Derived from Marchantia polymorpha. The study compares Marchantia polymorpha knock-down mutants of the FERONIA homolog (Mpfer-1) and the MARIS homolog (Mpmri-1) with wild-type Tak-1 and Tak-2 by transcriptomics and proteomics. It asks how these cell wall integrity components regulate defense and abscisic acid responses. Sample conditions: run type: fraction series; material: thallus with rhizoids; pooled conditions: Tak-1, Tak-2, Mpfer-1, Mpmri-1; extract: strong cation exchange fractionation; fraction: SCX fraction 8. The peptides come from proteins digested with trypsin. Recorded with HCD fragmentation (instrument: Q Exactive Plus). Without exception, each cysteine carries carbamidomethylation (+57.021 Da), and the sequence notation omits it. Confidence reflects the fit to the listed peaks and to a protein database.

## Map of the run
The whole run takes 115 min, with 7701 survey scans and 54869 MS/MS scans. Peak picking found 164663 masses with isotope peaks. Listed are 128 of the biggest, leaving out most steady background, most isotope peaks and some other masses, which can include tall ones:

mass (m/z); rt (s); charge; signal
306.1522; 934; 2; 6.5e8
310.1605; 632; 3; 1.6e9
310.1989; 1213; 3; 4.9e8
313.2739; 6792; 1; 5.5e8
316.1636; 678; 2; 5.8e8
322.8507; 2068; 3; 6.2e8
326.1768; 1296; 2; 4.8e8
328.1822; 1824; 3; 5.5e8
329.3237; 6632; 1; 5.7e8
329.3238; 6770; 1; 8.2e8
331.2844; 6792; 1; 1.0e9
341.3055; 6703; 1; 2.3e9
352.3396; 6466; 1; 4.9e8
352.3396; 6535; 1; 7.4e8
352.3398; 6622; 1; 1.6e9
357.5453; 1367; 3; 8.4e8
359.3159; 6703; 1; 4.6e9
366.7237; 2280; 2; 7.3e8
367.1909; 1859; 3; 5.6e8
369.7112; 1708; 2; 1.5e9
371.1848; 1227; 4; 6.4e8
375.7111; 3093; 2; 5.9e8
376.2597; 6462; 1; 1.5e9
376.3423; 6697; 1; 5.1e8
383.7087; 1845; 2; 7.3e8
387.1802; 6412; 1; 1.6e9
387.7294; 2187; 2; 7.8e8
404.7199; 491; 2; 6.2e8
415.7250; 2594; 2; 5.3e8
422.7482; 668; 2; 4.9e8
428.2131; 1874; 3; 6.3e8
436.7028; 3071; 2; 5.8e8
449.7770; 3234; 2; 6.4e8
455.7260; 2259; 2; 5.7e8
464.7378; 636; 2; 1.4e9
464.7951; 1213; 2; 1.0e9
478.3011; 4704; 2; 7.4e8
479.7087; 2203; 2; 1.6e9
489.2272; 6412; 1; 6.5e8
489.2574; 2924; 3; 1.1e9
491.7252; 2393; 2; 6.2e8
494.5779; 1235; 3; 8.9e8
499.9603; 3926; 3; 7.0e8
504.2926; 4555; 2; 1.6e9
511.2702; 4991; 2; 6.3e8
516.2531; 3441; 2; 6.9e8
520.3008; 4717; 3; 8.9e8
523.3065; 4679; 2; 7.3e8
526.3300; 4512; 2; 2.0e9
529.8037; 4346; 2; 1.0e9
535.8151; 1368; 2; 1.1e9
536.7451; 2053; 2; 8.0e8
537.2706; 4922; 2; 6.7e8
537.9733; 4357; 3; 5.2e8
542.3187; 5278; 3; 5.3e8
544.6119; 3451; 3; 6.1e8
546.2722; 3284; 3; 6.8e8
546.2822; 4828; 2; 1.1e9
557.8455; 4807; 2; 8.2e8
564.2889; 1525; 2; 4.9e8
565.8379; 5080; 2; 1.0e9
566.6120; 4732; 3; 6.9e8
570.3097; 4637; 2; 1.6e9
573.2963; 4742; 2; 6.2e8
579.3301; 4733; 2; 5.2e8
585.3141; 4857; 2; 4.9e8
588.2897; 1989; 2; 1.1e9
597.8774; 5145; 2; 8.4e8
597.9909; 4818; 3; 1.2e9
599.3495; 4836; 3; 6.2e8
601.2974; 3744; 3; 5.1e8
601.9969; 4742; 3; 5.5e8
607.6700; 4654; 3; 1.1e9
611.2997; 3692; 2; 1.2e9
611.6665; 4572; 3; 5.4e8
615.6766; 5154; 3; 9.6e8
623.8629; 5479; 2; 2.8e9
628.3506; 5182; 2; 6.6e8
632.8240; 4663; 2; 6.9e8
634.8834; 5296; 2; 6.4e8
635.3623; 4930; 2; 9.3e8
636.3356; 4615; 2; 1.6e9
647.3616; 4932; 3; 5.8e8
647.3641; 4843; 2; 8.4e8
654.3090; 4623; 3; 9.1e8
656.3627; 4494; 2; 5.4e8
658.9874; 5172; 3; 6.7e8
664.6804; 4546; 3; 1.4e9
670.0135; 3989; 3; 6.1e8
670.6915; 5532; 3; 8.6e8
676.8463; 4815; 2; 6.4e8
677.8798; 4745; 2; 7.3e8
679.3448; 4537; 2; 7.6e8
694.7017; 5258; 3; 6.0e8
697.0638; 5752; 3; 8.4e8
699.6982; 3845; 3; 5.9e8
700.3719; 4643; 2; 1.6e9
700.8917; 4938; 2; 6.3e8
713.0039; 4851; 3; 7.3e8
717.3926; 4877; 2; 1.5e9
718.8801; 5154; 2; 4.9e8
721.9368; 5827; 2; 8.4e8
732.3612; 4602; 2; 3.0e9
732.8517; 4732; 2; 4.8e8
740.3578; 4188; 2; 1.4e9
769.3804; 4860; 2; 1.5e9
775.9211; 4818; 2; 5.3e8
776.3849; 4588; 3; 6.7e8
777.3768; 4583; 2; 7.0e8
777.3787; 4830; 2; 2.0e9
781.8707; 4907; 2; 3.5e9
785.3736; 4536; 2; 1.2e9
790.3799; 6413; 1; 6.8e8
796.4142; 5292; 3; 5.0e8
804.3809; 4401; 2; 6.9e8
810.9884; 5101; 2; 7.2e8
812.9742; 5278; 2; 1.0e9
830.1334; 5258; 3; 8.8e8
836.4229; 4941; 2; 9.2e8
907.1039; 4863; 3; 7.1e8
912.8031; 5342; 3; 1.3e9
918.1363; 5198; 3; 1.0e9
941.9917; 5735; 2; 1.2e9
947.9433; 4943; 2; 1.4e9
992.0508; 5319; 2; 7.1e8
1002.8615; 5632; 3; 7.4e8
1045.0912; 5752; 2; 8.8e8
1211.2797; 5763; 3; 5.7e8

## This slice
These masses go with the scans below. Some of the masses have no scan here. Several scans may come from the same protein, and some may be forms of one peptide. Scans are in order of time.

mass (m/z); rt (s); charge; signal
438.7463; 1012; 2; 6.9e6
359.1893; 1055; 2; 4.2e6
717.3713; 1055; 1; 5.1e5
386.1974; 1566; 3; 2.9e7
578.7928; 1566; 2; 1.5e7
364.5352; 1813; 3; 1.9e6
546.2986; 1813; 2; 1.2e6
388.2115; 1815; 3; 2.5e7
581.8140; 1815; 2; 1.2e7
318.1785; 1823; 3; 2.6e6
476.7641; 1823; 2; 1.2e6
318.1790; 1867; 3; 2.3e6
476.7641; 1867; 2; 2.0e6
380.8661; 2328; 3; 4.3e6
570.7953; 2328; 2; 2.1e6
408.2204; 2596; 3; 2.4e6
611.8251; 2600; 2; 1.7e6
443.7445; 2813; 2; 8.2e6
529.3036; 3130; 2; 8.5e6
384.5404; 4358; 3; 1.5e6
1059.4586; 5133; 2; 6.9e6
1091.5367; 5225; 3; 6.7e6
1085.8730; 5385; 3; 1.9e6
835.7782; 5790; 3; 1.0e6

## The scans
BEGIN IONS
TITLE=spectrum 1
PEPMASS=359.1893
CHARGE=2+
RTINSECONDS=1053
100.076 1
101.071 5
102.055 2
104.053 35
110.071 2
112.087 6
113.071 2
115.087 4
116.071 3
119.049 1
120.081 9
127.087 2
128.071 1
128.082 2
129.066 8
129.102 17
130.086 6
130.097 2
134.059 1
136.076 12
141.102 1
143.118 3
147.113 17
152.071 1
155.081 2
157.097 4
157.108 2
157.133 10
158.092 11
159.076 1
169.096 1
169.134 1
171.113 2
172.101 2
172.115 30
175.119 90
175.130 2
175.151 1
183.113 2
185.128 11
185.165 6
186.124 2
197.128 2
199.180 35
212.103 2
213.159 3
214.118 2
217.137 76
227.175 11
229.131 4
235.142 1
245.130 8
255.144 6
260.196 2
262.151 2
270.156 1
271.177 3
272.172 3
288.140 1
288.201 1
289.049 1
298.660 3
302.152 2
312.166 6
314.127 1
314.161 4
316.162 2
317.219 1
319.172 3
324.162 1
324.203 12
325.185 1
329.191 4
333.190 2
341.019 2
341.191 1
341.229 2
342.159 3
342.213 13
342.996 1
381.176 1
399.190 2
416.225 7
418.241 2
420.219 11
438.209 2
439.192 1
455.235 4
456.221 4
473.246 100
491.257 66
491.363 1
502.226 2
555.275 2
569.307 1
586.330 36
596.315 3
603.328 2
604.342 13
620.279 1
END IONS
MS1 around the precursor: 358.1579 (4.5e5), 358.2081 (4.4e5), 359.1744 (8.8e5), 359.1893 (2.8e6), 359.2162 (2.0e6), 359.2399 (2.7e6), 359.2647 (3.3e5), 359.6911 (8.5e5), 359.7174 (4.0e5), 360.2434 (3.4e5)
Peak assignments: 175.12 is y1 +R | 272.17 is y2 +P | 329.19 is y3 +G | 416.23 is y4 +S | 473.25 is y5 +G | 586.33 is y6 +L | 245.13 is b2 +ML | 302.15 is b3 +G | 157.11 is y1-H2O | 158.09 is y1-NH3 | 255.14 is y2-NH3 | 312.17 is y3-NH3 | 455.24 is y5-H2O | 456.22 is y5-NH3 | 569.31 is y6-NH3 | 217.14 is a2 | 127.09 is int. GP-CO | 143.12 is int. LG-CO | 155.08 is int. GP | 171.11 is int. LG | 104.05 is imm. M | 112.09 is imm. R-NH3
Match: MLGSGPR
Confidence in the match: confident, 99%
From: fumarate hydratase (AXG93_1660s1030, A0A176VTA3)

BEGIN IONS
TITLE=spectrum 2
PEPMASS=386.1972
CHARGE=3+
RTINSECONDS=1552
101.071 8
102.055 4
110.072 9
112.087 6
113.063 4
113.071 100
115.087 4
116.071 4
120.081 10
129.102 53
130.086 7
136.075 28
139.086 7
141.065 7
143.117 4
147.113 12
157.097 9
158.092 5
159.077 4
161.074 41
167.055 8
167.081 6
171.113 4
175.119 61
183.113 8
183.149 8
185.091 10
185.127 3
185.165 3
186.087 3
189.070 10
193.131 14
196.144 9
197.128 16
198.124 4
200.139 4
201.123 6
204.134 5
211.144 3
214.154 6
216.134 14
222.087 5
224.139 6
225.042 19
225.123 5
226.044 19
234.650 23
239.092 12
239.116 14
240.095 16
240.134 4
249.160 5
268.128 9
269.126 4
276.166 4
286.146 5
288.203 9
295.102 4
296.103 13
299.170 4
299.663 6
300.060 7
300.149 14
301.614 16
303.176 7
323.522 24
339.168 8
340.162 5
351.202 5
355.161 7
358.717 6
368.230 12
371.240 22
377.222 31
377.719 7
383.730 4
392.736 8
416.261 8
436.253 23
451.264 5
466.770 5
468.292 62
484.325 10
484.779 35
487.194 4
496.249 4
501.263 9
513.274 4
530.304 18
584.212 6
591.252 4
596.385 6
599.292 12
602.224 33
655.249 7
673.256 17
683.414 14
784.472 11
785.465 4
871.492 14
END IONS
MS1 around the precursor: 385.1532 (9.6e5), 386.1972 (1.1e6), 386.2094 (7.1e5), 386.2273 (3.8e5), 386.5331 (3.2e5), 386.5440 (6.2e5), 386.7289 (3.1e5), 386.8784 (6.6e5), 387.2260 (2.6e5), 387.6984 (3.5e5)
Peak assignments: 175.12 is y1 +R | 288.20 is y2 +L | 193.13 is y3²⁺ +P | 484.33 is y4 +V | 239.12 is b2 +TH | 340.16 is b3 +T | 487.19 is b4 +M[Oxidation] | 602.22 is b5 +D | 301.61 is b5²⁺ | 673.26 is b6 +A | 158.09 is y1-NH3 | 368.23 is y3-NH3 | 584.21 is b5-H2O | 655.25 is b6-H2O | 110.07 is imm. H | 112.09 is imm. R-NH3
Match: THTM[Oxidation]DAVPLR
Confidence in the match: confident, 99%
From: fumarate hydratase (AXG93_1660s1030, A0A176VTA3)
Another precursor seems to contribute: GMPSTSKPPVR [z=3] - 189.07 is b2 | 371.24 is y3 | 468.29 is y4 | 596.39 is y5 | 784.47 is y7 | 871.49 is y8

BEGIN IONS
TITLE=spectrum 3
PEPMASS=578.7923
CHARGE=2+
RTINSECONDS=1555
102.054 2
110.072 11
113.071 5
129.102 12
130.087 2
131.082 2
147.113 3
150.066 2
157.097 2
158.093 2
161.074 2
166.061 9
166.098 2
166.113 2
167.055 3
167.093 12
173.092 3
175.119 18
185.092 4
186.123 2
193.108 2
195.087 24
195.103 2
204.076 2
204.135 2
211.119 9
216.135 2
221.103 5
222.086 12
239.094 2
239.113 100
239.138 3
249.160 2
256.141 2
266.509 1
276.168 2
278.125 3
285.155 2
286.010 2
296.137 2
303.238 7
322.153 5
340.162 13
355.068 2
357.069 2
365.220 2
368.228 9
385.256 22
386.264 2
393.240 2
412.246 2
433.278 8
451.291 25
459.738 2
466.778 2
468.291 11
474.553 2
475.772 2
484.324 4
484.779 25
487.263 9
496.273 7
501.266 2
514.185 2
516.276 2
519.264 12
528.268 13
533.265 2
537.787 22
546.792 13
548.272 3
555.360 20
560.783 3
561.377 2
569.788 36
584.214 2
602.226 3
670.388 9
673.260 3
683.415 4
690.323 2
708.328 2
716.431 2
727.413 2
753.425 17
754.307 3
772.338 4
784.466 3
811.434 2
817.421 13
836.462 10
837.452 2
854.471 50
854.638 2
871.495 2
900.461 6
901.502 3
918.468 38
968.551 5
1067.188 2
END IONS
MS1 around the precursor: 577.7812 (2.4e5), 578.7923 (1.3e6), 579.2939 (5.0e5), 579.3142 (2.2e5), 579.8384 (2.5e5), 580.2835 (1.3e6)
Same neutral mass as scan 2, in a different charge state and at about the same time. Recurring here: scan 2's b2, b3, b5, b6, y1 and y4.
Peak assignments: 175.12 is y1 +R | 385.26 is y3 +PL | 484.32 is y4 +V | 555.36 is y5 +A | 670.39 is y6 +D | 817.42 is y7 +M[Oxidation] | 918.47 is y8 +T | 459.74 is y8²⁺ | 528.27 is y9²⁺ +H | 239.11 is b2 +TH | 340.16 is b3 +T | 602.23 is b5 +M[Oxidation]D | 673.26 is b6 +A | 158.09 is y1-NH3 | 368.23 is y3-NH3 | 753.43 is y7-CH4SO | 854.47 is y8-CH4SO | 900.46 is y8-H2O | 519.26 is y9-H2O²⁺ | 221.10 is b2-H2O | 322.15 is b3-H2O | 584.21 is b5-H2O | 708.33 is b7-CH4SO | 211.12 is a2 | 546.79 is prec-CH4SO²⁺ | 569.79 is prec-H2O²⁺ | 110.07 is imm. H
Match: THTM[Oxidation]DAVPLR
Confidence in the match: confident, 99%
From: fumarate hydratase (AXG93_1660s1030, A0A176VTA3)

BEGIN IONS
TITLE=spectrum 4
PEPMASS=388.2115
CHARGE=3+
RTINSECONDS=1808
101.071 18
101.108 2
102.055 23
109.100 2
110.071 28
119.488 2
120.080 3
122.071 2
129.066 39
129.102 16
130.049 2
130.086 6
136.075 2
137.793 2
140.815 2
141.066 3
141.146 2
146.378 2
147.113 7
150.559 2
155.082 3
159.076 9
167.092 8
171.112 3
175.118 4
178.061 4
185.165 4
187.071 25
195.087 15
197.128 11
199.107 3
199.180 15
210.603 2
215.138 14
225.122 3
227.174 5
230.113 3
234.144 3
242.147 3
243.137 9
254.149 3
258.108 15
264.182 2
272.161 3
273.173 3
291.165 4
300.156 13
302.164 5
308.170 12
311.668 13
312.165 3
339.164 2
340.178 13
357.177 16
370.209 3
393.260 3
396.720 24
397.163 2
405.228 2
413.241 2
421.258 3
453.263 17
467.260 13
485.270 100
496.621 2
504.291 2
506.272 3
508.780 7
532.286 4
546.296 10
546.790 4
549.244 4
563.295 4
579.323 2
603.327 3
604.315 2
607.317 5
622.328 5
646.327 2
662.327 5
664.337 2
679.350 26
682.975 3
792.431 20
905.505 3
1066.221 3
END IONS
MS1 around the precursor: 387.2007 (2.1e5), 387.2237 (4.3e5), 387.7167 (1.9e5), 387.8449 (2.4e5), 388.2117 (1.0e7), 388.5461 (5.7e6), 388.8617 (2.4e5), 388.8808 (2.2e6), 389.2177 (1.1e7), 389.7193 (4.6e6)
Peak assignments: 147.11 is y1 +K | 234.14 is y2 +S | 291.17 is y3 +G | 485.27 is y5 +PP | 243.14 is y5²⁺ | 622.33 is y6 +H | 311.67 is y6²⁺ | 679.35 is y7 +G | 340.18 is y7²⁺ | 792.43 is y8 +L | 396.72 is y8²⁺ | 453.26 is y9²⁺ +I | 546.30 is y11²⁺ +GE | 129.07 is b2 +AG | 258.11 is b3 +E | 129.10 is y1-H2O | 130.09 is y1-NH3 | 370.21 is y4-H2O | 467.26 is y5-H2O | 604.32 is y6-H2O | 662.33 is y7-NH3 | 508.78 is y10-H2O²⁺ | 101.07 is a2 | 230.11 is a3 | 155.08 is int. PG | 159.08 is int. GE-CO | 167.09 is int. GH-CO | 171.11 is int. LG | 187.07 is int. GE | 195.09 is int. GH | 199.18 is int. IL-CO | 227.17 is int. IL | 300.16 is int. GEI | 308.17 is int. LGH | 339.16 is int. PPGS | 413.24 is int. GEIL | 421.26 is int. ILGH | 101.11 is imm. K | 102.06 is imm. E | 110.07 is imm. H
Match: AGEILGHPPGSK
Confidence in the match: confident, 99%
From: fumarate hydratase (AXG93_1660s1030, A0A176VTA3)

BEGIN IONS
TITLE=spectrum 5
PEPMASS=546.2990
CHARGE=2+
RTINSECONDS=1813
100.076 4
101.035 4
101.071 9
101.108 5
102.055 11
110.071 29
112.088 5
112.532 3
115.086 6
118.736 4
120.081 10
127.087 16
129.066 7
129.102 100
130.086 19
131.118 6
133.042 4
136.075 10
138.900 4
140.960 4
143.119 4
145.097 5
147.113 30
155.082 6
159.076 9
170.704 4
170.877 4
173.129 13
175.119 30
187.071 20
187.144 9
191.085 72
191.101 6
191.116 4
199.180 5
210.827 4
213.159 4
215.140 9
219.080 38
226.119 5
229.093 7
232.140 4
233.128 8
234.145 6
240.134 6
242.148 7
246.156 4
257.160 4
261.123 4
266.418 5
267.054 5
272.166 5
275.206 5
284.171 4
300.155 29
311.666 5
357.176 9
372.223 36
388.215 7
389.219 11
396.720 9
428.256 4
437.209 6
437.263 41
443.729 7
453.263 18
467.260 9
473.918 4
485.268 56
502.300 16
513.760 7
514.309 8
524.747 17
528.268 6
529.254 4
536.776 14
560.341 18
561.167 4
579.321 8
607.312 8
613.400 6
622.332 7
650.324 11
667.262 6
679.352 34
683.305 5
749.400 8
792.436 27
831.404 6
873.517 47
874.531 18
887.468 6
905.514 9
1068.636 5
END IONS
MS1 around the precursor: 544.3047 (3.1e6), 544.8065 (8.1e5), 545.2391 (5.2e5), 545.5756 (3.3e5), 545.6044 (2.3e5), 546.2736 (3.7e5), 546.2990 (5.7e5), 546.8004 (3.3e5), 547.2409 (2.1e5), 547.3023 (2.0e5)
Compared with scan 4, this peptide measures about 71.03 Da lighter. The two peak together, so the shorter may have broken off the longer in the ion source. Recurring here: scan 4's y2, y5, y6, y6²⁺, y7, y8, y8²⁺ and y9²⁺.
Peak assignments: 147.11 is y1 +K | 234.15 is y2 +S | 388.22 is y4 +PG | 485.27 is y5 +P | 622.33 is y6 +H | 311.67 is y6²⁺ | 679.35 is y7 +G | 792.44 is y8 +L | 396.72 is y8²⁺ | 905.51 is y9 +I | 453.26 is y9²⁺ | 187.07 is b2 +GE | 300.16 is b3 +I | 607.31 is b6 +LGH | 129.10 is y1-H2O | 130.09 is y1-NH3 | 467.26 is y5-H2O | 159.08 is a2 | 579.32 is a6 | 101.11 is imm. K | 102.06 is imm. E | 110.07 is imm. H
Match: GEILGHPPGSK
Confidence in the match: probable, 90%
From: fumarate hydratase (AXG93_1660s1030, A0A176VTA3)

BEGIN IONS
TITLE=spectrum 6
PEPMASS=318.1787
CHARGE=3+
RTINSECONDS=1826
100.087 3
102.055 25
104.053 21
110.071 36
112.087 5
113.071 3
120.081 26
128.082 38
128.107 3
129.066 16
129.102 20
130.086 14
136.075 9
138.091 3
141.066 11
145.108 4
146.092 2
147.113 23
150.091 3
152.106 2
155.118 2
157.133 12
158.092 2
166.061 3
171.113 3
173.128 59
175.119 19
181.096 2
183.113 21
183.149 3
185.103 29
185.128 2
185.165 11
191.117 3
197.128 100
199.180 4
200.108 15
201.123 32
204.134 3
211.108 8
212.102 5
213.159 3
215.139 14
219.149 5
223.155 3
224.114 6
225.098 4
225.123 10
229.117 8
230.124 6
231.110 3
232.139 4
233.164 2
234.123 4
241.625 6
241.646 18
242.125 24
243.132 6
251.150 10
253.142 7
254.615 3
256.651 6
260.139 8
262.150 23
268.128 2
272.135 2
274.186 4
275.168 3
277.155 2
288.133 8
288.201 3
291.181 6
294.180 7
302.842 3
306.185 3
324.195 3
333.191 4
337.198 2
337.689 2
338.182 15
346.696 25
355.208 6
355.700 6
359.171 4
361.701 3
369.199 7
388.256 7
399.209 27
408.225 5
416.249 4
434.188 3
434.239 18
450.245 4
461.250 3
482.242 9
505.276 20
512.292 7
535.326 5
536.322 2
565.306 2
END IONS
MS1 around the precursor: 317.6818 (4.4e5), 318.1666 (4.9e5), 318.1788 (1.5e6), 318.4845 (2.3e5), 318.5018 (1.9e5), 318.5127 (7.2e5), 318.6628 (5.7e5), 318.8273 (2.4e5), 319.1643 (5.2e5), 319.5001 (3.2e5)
Peak assignments: 175.12 is y1 +R | 232.14 is y2 +G | 369.20 is y3 +H | 185.10 is y3²⁺ | 241.65 is y4²⁺ +I | 291.18 is y5²⁺ +V | 355.70 is y6²⁺ +E | 243.13 is b2 +EL | 158.09 is y1-NH3 | 346.70 is y6-H2O²⁺ | 225.12 is b2-H2O | 102.06 is a1 | 215.14 is a2 | 110.07 is imm. H | 112.09 is imm. R-NH3
Match: ELEVIHGR
Confidence in the match: confident, 98%
From: Chlorophyll a-b binding protein, chloroplastic (AXG93_3698s1030, A0A176VXC6)

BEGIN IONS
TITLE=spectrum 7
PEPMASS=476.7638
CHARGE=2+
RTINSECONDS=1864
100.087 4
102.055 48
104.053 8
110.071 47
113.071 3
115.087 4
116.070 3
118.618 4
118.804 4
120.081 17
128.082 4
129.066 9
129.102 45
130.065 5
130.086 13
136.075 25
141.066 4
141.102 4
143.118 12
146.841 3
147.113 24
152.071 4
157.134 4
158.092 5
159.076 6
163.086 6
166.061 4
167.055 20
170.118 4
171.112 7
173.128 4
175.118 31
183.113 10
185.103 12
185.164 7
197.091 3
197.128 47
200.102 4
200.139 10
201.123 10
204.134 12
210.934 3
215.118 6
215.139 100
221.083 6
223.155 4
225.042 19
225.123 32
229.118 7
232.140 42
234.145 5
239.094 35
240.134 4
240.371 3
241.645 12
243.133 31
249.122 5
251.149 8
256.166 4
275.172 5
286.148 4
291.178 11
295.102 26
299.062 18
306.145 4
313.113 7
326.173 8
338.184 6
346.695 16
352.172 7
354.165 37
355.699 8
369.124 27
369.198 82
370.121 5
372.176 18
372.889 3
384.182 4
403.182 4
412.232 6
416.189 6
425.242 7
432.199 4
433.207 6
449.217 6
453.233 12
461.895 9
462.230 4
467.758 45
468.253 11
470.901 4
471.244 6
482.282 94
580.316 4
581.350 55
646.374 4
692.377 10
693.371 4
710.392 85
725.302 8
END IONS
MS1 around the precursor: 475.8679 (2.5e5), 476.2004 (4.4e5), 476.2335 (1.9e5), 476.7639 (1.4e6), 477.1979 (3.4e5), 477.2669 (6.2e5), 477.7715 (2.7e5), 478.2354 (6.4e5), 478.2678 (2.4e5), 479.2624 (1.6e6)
Same neutral mass as scan 6, at another charge. Shared peaks include that scan's b2, y1, y2, y3, y4²⁺, y5²⁺ and y6²⁺.
Peak assignments: 175.12 is y1 +R | 232.14 is y2 +G | 369.20 is y3 +H | 482.28 is y4 +I | 241.65 is y4²⁺ | 581.35 is y5 +V | 291.18 is y5²⁺ | 710.39 is y6 +E | 355.70 is y6²⁺ | 243.13 is b2 +EL | 372.18 is b3 +E | 471.24 is b4 +V | 158.09 is y1-NH3 | 352.17 is y3-NH3 | 692.38 is y6-H2O | 693.37 is y6-NH3 | 346.70 is y6-H2O²⁺ | 225.12 is b2-H2O | 354.17 is b3-H2O | 453.23 is b4-H2O | 102.06 is a1 | 215.14 is a2 | 467.76 is prec-H2O²⁺ | 468.25 is prec-NH3²⁺ | 201.12 is int. EV-CO | 223.16 is int. IH-CO | 229.12 is int. EV | 251.15 is int. IH | 110.07 is imm. H
Match: ELEVIHGR
Confidence in the match: confident, 99%
From: Chlorophyll a-b binding protein, chloroplastic (AXG93_3698s1030, A0A176VXC6)

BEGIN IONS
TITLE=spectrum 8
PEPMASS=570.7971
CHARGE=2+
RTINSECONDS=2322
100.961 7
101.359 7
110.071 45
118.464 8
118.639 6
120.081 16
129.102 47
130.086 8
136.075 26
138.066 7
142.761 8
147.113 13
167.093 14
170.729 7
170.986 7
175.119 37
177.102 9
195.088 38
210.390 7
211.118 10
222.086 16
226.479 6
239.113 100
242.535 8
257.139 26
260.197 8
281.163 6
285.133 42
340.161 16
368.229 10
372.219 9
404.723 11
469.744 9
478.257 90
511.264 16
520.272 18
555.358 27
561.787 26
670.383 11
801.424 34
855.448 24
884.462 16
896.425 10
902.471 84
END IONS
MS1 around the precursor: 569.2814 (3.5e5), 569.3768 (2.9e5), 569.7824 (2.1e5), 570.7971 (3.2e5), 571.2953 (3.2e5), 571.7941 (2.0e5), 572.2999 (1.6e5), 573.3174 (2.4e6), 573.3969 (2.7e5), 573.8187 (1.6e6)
Against scan 2, this peptide measures about 15.99 Da lighter. Shared peaks include scan 2's b2, b3 and y1.
Peak assignments: 175.12 is y1 +R | 555.36 is y5 | 670.38 is y6 +D | 801.42 is y7 +M | 902.47 is y8 +T | 520.27 is y9²⁺ +H | 239.11 is b2 +TH | 340.16 is b3 +T | 368.23 is y3-NH3 | 884.46 is y8-H2O | 511.26 is y9-H2O²⁺ | 211.12 is a2 | 561.79 is prec-H2O²⁺ | 110.07 is imm. H
Match: THTMDAVPLR
Confidence in the match: confident, 99%
From: fumarate hydratase (AXG93_1660s1030, A0A176VTA3)

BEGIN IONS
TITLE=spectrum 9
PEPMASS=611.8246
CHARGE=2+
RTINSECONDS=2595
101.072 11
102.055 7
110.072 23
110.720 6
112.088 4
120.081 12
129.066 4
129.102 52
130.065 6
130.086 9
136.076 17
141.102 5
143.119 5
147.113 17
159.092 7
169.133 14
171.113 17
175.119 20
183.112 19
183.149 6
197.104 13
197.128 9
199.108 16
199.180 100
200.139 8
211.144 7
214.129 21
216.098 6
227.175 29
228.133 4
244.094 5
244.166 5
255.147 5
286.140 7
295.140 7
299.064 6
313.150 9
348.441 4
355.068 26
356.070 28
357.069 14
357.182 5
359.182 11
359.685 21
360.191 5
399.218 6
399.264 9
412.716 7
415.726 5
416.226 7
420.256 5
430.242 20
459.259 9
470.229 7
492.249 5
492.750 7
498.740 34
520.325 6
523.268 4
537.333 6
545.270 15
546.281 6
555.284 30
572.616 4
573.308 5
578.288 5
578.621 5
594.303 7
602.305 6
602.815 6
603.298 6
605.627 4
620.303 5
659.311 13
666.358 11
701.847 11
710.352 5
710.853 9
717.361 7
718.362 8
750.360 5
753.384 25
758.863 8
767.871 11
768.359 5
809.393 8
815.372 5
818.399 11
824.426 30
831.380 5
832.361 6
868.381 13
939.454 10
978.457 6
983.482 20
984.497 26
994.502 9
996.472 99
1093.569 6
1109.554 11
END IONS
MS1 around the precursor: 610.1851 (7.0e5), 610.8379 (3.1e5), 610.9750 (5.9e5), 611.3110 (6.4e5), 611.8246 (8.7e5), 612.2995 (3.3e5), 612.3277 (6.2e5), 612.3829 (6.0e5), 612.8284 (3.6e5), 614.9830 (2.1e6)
Peak assignments: 147.11 is y1 +K | 666.36 is y5 | 753.38 is y6 +S | 824.43 is y7 +A | 412.72 is y7²⁺ | 939.45 is y8 +D | 470.23 is y8²⁺ | 996.47 is y9 +G | 498.74 is y9²⁺ | 1109.55 is y10 +L | 555.28 is y10²⁺ | 227.18 is b2 +LL | 399.22 is b4 +GD | 129.10 is y1-H2O | 130.09 is y1-NH3 | 978.46 is y9-H2O | 546.28 is y10-H2O²⁺ | 199.18 is a2 | 602.82 is prec-H2O²⁺ | 244.09 is int. GDA | 286.14 is int. LGD | 102.06 is imm. E | 112.09 is imm. R-NH3 | 120.08 is imm. F
Match: LLGDASESFRK
Confidence in the match: confident, 99%
From: fumarate hydratase (AXG93_1660s1030, A0A176VTA3)

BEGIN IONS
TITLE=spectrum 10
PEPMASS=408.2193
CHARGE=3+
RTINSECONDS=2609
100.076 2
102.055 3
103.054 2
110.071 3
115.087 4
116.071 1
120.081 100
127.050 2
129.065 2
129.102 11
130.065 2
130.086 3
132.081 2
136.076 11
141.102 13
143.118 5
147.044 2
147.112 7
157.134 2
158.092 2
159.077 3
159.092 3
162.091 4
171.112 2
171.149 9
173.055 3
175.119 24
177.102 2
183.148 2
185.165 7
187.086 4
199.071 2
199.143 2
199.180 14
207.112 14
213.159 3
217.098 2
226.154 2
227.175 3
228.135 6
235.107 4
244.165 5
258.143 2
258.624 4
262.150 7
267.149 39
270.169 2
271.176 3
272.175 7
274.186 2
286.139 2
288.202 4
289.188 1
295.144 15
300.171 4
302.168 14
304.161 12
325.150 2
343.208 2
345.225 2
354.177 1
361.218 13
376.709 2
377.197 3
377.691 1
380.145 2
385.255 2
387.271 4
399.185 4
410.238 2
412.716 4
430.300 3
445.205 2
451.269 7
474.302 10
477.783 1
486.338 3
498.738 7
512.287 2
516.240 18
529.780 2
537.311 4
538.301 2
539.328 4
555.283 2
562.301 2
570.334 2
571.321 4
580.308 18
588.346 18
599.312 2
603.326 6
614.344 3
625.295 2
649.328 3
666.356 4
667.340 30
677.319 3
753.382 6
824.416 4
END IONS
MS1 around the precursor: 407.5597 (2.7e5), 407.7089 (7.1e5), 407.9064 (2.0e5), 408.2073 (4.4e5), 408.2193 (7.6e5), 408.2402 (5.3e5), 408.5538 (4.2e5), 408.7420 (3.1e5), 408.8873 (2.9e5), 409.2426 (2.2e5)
Same neutral mass as scan 9, at another charge and at about the same time. Recurring here: scan 9's b2, y1, y5, y6, y7, y7²⁺, y9²⁺ and y10²⁺.
Peak assignments: 147.11 is y1 +K | 537.31 is y4 +SFR | 666.36 is y5 +E | 753.38 is y6 +S | 377.20 is y6²⁺ | 824.42 is y7 +A | 412.72 is y7²⁺ | 498.74 is y9²⁺ +GD | 555.28 is y10²⁺ +L | 227.18 is b2 +LL | 129.10 is y1-H2O | 130.09 is y1-NH3 | 649.33 is y5-NH3 | 199.18 is a2 | 286.14 is int. LGD | 102.06 is imm. E | 120.08 is imm. F
Match: LLGDASESFRK
Confidence in the match: confident, 99%
From: fumarate hydratase (AXG93_1660s1030, A0A176VTA3)

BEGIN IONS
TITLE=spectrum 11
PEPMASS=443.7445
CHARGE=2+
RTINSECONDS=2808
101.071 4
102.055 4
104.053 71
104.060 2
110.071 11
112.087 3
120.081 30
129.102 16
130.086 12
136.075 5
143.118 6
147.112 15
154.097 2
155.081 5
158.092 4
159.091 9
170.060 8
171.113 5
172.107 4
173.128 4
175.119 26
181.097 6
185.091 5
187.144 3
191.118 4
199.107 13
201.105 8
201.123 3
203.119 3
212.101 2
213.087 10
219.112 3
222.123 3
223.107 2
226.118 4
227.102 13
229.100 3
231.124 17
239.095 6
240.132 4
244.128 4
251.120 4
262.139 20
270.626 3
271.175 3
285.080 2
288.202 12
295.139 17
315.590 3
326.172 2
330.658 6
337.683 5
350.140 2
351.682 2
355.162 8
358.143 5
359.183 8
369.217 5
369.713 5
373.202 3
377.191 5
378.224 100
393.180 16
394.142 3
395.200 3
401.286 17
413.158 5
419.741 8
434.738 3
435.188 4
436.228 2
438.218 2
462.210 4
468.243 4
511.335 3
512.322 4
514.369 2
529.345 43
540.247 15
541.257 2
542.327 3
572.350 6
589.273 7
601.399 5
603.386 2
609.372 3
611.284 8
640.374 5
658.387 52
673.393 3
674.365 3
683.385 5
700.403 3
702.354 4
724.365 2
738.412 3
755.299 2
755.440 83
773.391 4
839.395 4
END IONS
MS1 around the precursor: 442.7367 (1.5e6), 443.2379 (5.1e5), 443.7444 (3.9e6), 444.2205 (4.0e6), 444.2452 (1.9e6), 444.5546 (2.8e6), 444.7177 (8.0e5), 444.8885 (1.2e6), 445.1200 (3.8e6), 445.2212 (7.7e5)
Peak assignments: 175.12 is y1 +R | 288.20 is y2 +I | 401.29 is y3 +L | 529.35 is y4 +Q | 658.39 is y5 +E | 755.44 is y6 +P | 378.22 is y6²⁺ | 229.10 is b2 +MP | 358.14 is b3 +E | 158.09 is y1-NH3 | 271.18 is y2-NH3 | 511.34 is y4-H2O | 512.32 is y4-NH3 | 640.37 is y5-H2O | 738.41 is y6-NH3 | 369.22 is y6-H2O²⁺ | 369.71 is y6-NH3²⁺ | 201.11 is a2 | 434.74 is prec-H2O²⁺ | 199.11 is int. PE-CO | 227.10 is int. PE | 355.16 is int. PEQ | 468.24 is int. PEQL | 101.07 is imm. Q | 102.06 is imm. E | 104.05 is imm. M | 112.09 is imm. R-NH3
Match: MPEQLIR
Confidence in the match: confident, 98%
From: fumarate hydratase (AXG93_1660s1030, A0A176VTA3)

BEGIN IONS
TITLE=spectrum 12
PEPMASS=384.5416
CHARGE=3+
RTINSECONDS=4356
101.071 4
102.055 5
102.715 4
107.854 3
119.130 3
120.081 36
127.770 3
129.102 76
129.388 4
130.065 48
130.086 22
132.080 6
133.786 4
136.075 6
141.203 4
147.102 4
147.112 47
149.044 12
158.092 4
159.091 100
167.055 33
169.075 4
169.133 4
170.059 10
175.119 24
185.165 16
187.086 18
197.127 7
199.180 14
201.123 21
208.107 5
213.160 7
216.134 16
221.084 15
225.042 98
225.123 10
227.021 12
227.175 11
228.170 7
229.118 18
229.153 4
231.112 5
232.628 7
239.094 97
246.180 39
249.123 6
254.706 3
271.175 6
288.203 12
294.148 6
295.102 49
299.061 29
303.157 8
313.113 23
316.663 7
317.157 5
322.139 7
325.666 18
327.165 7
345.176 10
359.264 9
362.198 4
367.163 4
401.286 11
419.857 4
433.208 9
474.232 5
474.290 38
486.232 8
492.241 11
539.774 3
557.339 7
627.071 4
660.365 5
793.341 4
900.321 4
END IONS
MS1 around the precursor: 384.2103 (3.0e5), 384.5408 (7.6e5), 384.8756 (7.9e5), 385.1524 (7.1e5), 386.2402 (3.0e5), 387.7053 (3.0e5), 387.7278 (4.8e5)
Peak assignments: 147.11 is y1 +K | 246.18 is y2 +V | 359.26 is y3 +I | 474.29 is y4 +D | 660.37 is y5 +W | 216.13 is b2 +SK | 345.18 is b3 +E | 492.24 is b4 +F | 793.34 is b6 +WD | 129.10 is y1-H2O | 130.09 is y1-NH3 | 228.17 is y2-H2O | 229.15 is y2-NH3 | 327.17 is b3-H2O | 474.23 is b4-H2O | 102.06 is imm. E | 120.08 is imm. F | 159.09 is imm. W
Match: SKEFWDIVK
Confidence in the match: confident, 99%
From: fumarate hydratase (AXG93_1660s1030, A0A176VTA3)

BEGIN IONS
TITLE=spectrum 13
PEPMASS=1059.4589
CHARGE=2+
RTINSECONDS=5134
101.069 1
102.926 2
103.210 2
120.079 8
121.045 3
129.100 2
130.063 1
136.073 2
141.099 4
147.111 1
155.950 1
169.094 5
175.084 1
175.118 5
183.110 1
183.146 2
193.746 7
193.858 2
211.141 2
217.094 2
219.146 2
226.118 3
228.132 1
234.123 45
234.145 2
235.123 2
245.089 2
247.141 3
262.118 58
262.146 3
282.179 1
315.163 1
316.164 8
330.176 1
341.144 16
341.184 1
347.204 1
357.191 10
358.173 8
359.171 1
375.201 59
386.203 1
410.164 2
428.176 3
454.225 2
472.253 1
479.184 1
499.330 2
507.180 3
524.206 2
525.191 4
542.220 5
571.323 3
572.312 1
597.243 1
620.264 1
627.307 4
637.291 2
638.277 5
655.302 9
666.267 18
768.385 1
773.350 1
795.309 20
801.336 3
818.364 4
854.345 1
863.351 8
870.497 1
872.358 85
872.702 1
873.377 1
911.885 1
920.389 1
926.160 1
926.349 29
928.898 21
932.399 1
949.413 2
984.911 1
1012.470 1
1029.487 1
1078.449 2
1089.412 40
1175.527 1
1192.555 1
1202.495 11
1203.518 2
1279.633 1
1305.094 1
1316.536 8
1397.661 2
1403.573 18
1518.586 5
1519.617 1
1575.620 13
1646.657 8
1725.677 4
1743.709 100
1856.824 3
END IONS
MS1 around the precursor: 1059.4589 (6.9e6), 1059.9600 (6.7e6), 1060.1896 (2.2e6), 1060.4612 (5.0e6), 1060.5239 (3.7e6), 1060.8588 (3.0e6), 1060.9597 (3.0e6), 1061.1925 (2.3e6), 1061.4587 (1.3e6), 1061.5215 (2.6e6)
Peak assignments: no assignments
Match: unidentified

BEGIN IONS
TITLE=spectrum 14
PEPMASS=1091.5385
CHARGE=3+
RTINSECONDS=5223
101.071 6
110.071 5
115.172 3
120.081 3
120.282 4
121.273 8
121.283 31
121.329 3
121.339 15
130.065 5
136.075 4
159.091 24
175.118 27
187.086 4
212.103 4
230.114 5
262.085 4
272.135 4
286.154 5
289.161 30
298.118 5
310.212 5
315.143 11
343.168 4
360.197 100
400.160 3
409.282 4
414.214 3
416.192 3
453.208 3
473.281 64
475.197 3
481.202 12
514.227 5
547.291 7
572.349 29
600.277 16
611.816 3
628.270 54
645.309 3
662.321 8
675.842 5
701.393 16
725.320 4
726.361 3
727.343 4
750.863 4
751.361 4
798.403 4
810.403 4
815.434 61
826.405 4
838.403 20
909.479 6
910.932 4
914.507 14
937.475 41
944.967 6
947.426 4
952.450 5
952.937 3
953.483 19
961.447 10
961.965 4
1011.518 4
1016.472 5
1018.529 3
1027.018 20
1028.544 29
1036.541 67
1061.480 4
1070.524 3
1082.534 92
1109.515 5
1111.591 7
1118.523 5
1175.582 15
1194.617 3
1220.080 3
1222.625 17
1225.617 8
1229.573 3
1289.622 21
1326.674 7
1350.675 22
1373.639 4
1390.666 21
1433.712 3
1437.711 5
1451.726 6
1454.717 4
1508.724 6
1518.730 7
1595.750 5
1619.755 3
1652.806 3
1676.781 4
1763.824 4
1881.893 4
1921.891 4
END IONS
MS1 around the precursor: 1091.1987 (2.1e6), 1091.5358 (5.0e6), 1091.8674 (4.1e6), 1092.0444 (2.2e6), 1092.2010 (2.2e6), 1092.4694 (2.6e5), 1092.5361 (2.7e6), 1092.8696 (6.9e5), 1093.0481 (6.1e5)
Peak assignments: 175.12 is y1 +R | 289.16 is y2 +N | 360.20 is y3 +A | 473.28 is y4 +I | 572.35 is y5 +V | 701.39 is y6 +E | 815.43 is y7 +N | 914.51 is y8 +V | 1028.54 is y9 +N | 1175.58 is y10 +M[Oxidation] | 1289.62 is y11 +N | 645.31 is y11²⁺ | 1390.67 is y12 +T | 1518.73 is y13 +Q | 1619.76 is y14 +T | 810.40 is y14²⁺ | 1676.78 is y15 +G | 1763.82 is y16 +S | 910.93 is y17²⁺ +G | 1921.89 is y18 +T | 961.45 is y18²⁺ | 1118.52 is y20²⁺ +WQ | 481.20 is b4 | 628.27 is b5 +F | 725.32 is b6 +P | 838.40 is b7 +L | 937.48 is b8 +V | 1036.54 is b9 +V | 1222.63 is b10 +W | 611.82 is b10²⁺ | 1350.68 is b11 +Q | 675.84 is b11²⁺ | 1451.73 is b12 +T | 726.36 is b12²⁺ | 1508.72 is b13 +G | 798.40 is b14²⁺ +S | 1652.81 is b15 +G | 1881.89 is b17 +TQ | 272.14 is y2-NH3 | 343.17 is y3-NH3 | 1011.52 is y9-NH3 | 1225.62 is y11-CH4SO | 1326.67 is y12-CH4SO | 1373.64 is y12-NH3 | 750.86 is y13-H2O²⁺ | 751.36 is y13-NH3²⁺ | 952.45 is y18-H2O²⁺ | 952.94 is y18-NH3²⁺ | 1016.47 is y19-H2O²⁺ | 1109.52 is y20-H2O²⁺ | 1018.53 is b9-H2O | 1433.71 is b12-H2O | 1220.08 is b22-H2O²⁺ | 453.21 is a4 | 600.28 is a5 | 909.48 is a8 | 212.10 is int. QT-H2O | 230.11 is int. QT | 262.09 is int. NM[Oxidation] | 286.15 is int. VW | 310.21 is int. PLV | 315.14 is int. WQ | 400.16 is int. DHF | 409.28 is int. PLVV | 414.21 is int. VWQ | 416.19 is int. WQT | 475.20 is int. NM[Oxidation]NV | 101.07 is imm. Q | 110.07 is imm. H | 120.08 is imm. F | 159.09 is imm. W
Match: LDDHFPLVVWQTGSGTQTNM[Oxidation]NVNEVIANR isolated at M+1
Confidence in the match: probable, 90%
From: fumarate hydratase (AXG93_1660s1030, A0A176VTA3)

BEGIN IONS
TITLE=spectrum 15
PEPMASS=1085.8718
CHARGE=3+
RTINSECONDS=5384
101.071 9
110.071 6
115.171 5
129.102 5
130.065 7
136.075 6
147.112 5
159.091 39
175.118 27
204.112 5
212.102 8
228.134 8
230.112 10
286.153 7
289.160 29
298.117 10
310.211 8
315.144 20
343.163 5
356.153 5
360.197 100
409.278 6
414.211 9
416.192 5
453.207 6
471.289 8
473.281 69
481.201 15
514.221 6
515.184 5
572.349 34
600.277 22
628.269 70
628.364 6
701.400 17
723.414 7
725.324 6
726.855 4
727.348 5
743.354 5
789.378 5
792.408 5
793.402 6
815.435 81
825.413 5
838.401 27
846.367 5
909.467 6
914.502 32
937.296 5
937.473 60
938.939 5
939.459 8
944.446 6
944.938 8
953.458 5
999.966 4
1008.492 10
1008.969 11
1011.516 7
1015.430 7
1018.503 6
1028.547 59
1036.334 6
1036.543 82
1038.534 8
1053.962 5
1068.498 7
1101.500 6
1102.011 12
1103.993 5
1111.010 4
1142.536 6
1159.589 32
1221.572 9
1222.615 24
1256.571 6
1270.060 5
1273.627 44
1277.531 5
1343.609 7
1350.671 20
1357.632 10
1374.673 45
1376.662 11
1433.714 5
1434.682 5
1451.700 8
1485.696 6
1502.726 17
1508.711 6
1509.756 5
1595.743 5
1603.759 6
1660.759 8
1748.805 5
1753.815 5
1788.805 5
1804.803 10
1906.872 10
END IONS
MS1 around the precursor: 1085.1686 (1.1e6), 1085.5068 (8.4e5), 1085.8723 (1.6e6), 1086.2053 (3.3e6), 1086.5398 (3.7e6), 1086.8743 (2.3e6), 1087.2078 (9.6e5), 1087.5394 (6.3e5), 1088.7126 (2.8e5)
Peak assignments: 175.12 is y1 +R | 289.16 is y2 +N | 360.20 is y3 +A | 473.28 is y4 +I | 572.35 is y5 +V | 815.44 is y7 +NE | 914.50 is y8 +V | 1028.55 is y9 +N | 1159.59 is y10 +M | 1273.63 is y11 +N | 1374.67 is y12 +T | 1502.73 is y13 +Q | 953.46 is y18²⁺ | 481.20 is b4 | 628.27 is b5 +F | 725.32 is b6 +P | 838.40 is b7 +L | 937.47 is b8 +V | 1036.54 is b9 +V | 1222.62 is b10 +W | 1350.67 is b11 +Q | 1011.52 is y9-NH3 | 1485.70 is y13-NH3 | 743.35 is y13-NH3²⁺ | 944.45 is y18-H2O²⁺ | 944.94 is y18-NH3²⁺ | 1008.97 is y19-NH3²⁺ | 1102.01 is y20-NH3²⁺ | 1433.71 is b12-H2O | 453.21 is a4 | 600.28 is a5 | 212.10 is int. QT-H2O | 230.11 is int. QT | 286.15 is int. VW | 310.21 is int. PLV | 315.14 is int. WQ | 409.28 is int. PLVV | 414.21 is int. VWQ | 416.19 is int. WQT | 515.18 is int. DDHF | 723.41 is int. PLVVWQ | 101.07 is imm. Q | 110.07 is imm. H | 159.09 is imm. W
Match: LDDHFPLVVWQTGSGTQTNMNVNEVIANR
Confidence in the match: confident, 99%
From: fumarate hydratase (AXG93_1660s1030, A0A176VTA3)

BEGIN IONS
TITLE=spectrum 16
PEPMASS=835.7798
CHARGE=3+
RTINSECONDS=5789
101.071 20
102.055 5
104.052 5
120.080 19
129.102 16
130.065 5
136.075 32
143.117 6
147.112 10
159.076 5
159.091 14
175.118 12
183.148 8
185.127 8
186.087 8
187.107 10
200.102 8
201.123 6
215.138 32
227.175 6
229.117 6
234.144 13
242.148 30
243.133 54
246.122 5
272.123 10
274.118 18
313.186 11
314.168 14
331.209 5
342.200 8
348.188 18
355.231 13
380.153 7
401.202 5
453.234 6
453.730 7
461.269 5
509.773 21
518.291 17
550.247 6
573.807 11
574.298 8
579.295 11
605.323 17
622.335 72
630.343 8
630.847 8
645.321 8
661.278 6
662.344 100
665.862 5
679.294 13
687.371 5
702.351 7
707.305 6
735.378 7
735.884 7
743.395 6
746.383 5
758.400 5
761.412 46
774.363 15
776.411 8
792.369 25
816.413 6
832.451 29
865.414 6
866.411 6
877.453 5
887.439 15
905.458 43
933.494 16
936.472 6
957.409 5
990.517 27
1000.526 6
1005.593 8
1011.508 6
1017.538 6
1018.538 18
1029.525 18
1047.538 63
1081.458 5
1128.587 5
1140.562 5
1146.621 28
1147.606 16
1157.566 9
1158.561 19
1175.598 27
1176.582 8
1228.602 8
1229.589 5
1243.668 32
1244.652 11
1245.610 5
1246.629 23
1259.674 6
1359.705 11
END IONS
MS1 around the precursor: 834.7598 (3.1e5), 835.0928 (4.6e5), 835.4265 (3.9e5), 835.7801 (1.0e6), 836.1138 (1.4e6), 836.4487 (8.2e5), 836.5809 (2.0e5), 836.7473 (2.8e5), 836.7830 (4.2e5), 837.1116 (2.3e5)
Peak assignments: 147.11 is y1 +K | 234.14 is y2 +S | 348.19 is y3 +N | 461.27 is y4 +L | 518.29 is y5 +G | 605.32 is y6 +S | 662.34 is y7 +G | 761.41 is y8 +V | 832.45 is y9 +A | 933.49 is y10 +T | 990.52 is y11 +G | 1047.54 is y12 +G | 1175.60 is y13 +Q | 1246.63 is y14 +A | 1359.71 is y15 +L | 243.13 is b2 +IE | 314.17 is b3 +A | 401.20 is b4 +S | 679.29 is b6 +YD | 792.37 is b7 +L | 905.46 is b8 +L | 1018.54 is b9 +L | 1259.67 is b11 +QL | 129.10 is y1-H2O | 645.32 is y7-NH3 | 743.40 is y8-H2O | 1029.53 is y12-H2O | 1158.56 is y13-NH3 | 579.30 is y13-H2O²⁺ | 735.38 is y16-H2O²⁺ | 735.88 is y16-NH3²⁺ | 661.28 is b6-H2O | 774.36 is b7-H2O | 887.44 is b8-H2O | 1000.53 is b9-H2O | 1128.59 is b10-H2O | 215.14 is a2 | 159.08 is int. AS | 185.13 is int. LA | 186.09 is int. QG | 200.10 is int. AQ | 201.12 is int. DL-CO | 227.18 is int. LL | 229.12 is int. DL | 242.15 is int. LQ | 313.19 is int. QLA | 342.20 is int. DLL | 355.23 is int. LLQ | 101.07 is imm. Q | 102.06 is imm. E | 136.08 is imm. Y
Match: IEASYDLLLQLAQGGTAVGSGLNSK
Confidence in the match: confident, 99%
From: fumarate hydratase (AXG93_1660s1030, A0A176VTA3)

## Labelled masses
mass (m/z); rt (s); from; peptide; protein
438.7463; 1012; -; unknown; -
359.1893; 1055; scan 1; MLGSGPR; fumarate hydratase (A0A176VTA3)
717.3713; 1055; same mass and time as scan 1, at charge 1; MLGSGPR; fumarate hydratase (A0A176VTA3)
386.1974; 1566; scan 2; THTM[Oxidation]DAVPLR; fumarate hydratase (A0A176VTA3)
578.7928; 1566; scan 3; THTM[Oxidation]DAVPLR; fumarate hydratase (A0A176VTA3)
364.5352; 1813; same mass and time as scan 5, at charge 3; GEILGHPPGSK; fumarate hydratase (A0A176VTA3)
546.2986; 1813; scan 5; GEILGHPPGSK; fumarate hydratase (A0A176VTA3)
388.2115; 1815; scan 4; AGEILGHPPGSK; fumarate hydratase (A0A176VTA3)
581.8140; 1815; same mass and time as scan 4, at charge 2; AGEILGHPPGSK; fumarate hydratase (A0A176VTA3)
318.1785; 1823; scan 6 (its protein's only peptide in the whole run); ELEVIHGR; Chlorophyll a-b binding protein, chloroplastic (A0A176VXC6) (rests on one peptide)
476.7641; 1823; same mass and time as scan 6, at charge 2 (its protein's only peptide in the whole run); ELEVIHGR; Chlorophyll a-b binding protein, chloroplastic (A0A176VXC6) (rests on one peptide)
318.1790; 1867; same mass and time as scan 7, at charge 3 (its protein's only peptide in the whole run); ELEVIHGR; Chlorophyll a-b binding protein, chloroplastic (A0A176VXC6) (rests on one peptide)
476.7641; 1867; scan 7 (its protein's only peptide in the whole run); ELEVIHGR; Chlorophyll a-b binding protein, chloroplastic (A0A176VXC6) (rests on one peptide)
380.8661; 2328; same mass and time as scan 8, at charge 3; THTMDAVPLR; fumarate hydratase (A0A176VTA3)
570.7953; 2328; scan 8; THTMDAVPLR; fumarate hydratase (A0A176VTA3)
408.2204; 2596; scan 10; LLGDASESFRK; fumarate hydratase (A0A176VTA3)
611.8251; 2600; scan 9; LLGDASESFRK; fumarate hydratase (A0A176VTA3)
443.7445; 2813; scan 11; MPEQLIR; fumarate hydratase (A0A176VTA3)
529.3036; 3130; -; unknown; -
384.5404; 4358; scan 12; SKEFWDIVK; fumarate hydratase (A0A176VTA3)
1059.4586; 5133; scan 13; unknown; -
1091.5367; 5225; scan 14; LDDHFPLVVWQTGSGTQTNM[Oxidation]NVNEVIANR isolated at M+1; fumarate hydratase (A0A176VTA3)
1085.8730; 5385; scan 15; LDDHFPLVVWQTGSGTQTNMNVNEVIANR; fumarate hydratase (A0A176VTA3)
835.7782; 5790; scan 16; IEASYDLLLQLAQGGTAVGSGLNSK; fumarate hydratase (A0A176VTA3)

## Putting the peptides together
- Scans 1, 2, 3, 4, 5, 8, 9, 10, 11, 12, 14, 15 and 16: 9 peptides of fumarate hydratase (AXG93_1660s1030, A0A176VTA3). These scans cover residues 80-86, 124-164, 213-221, 225-234, 253-277, 335-341 and 413-423 of its 501 residues.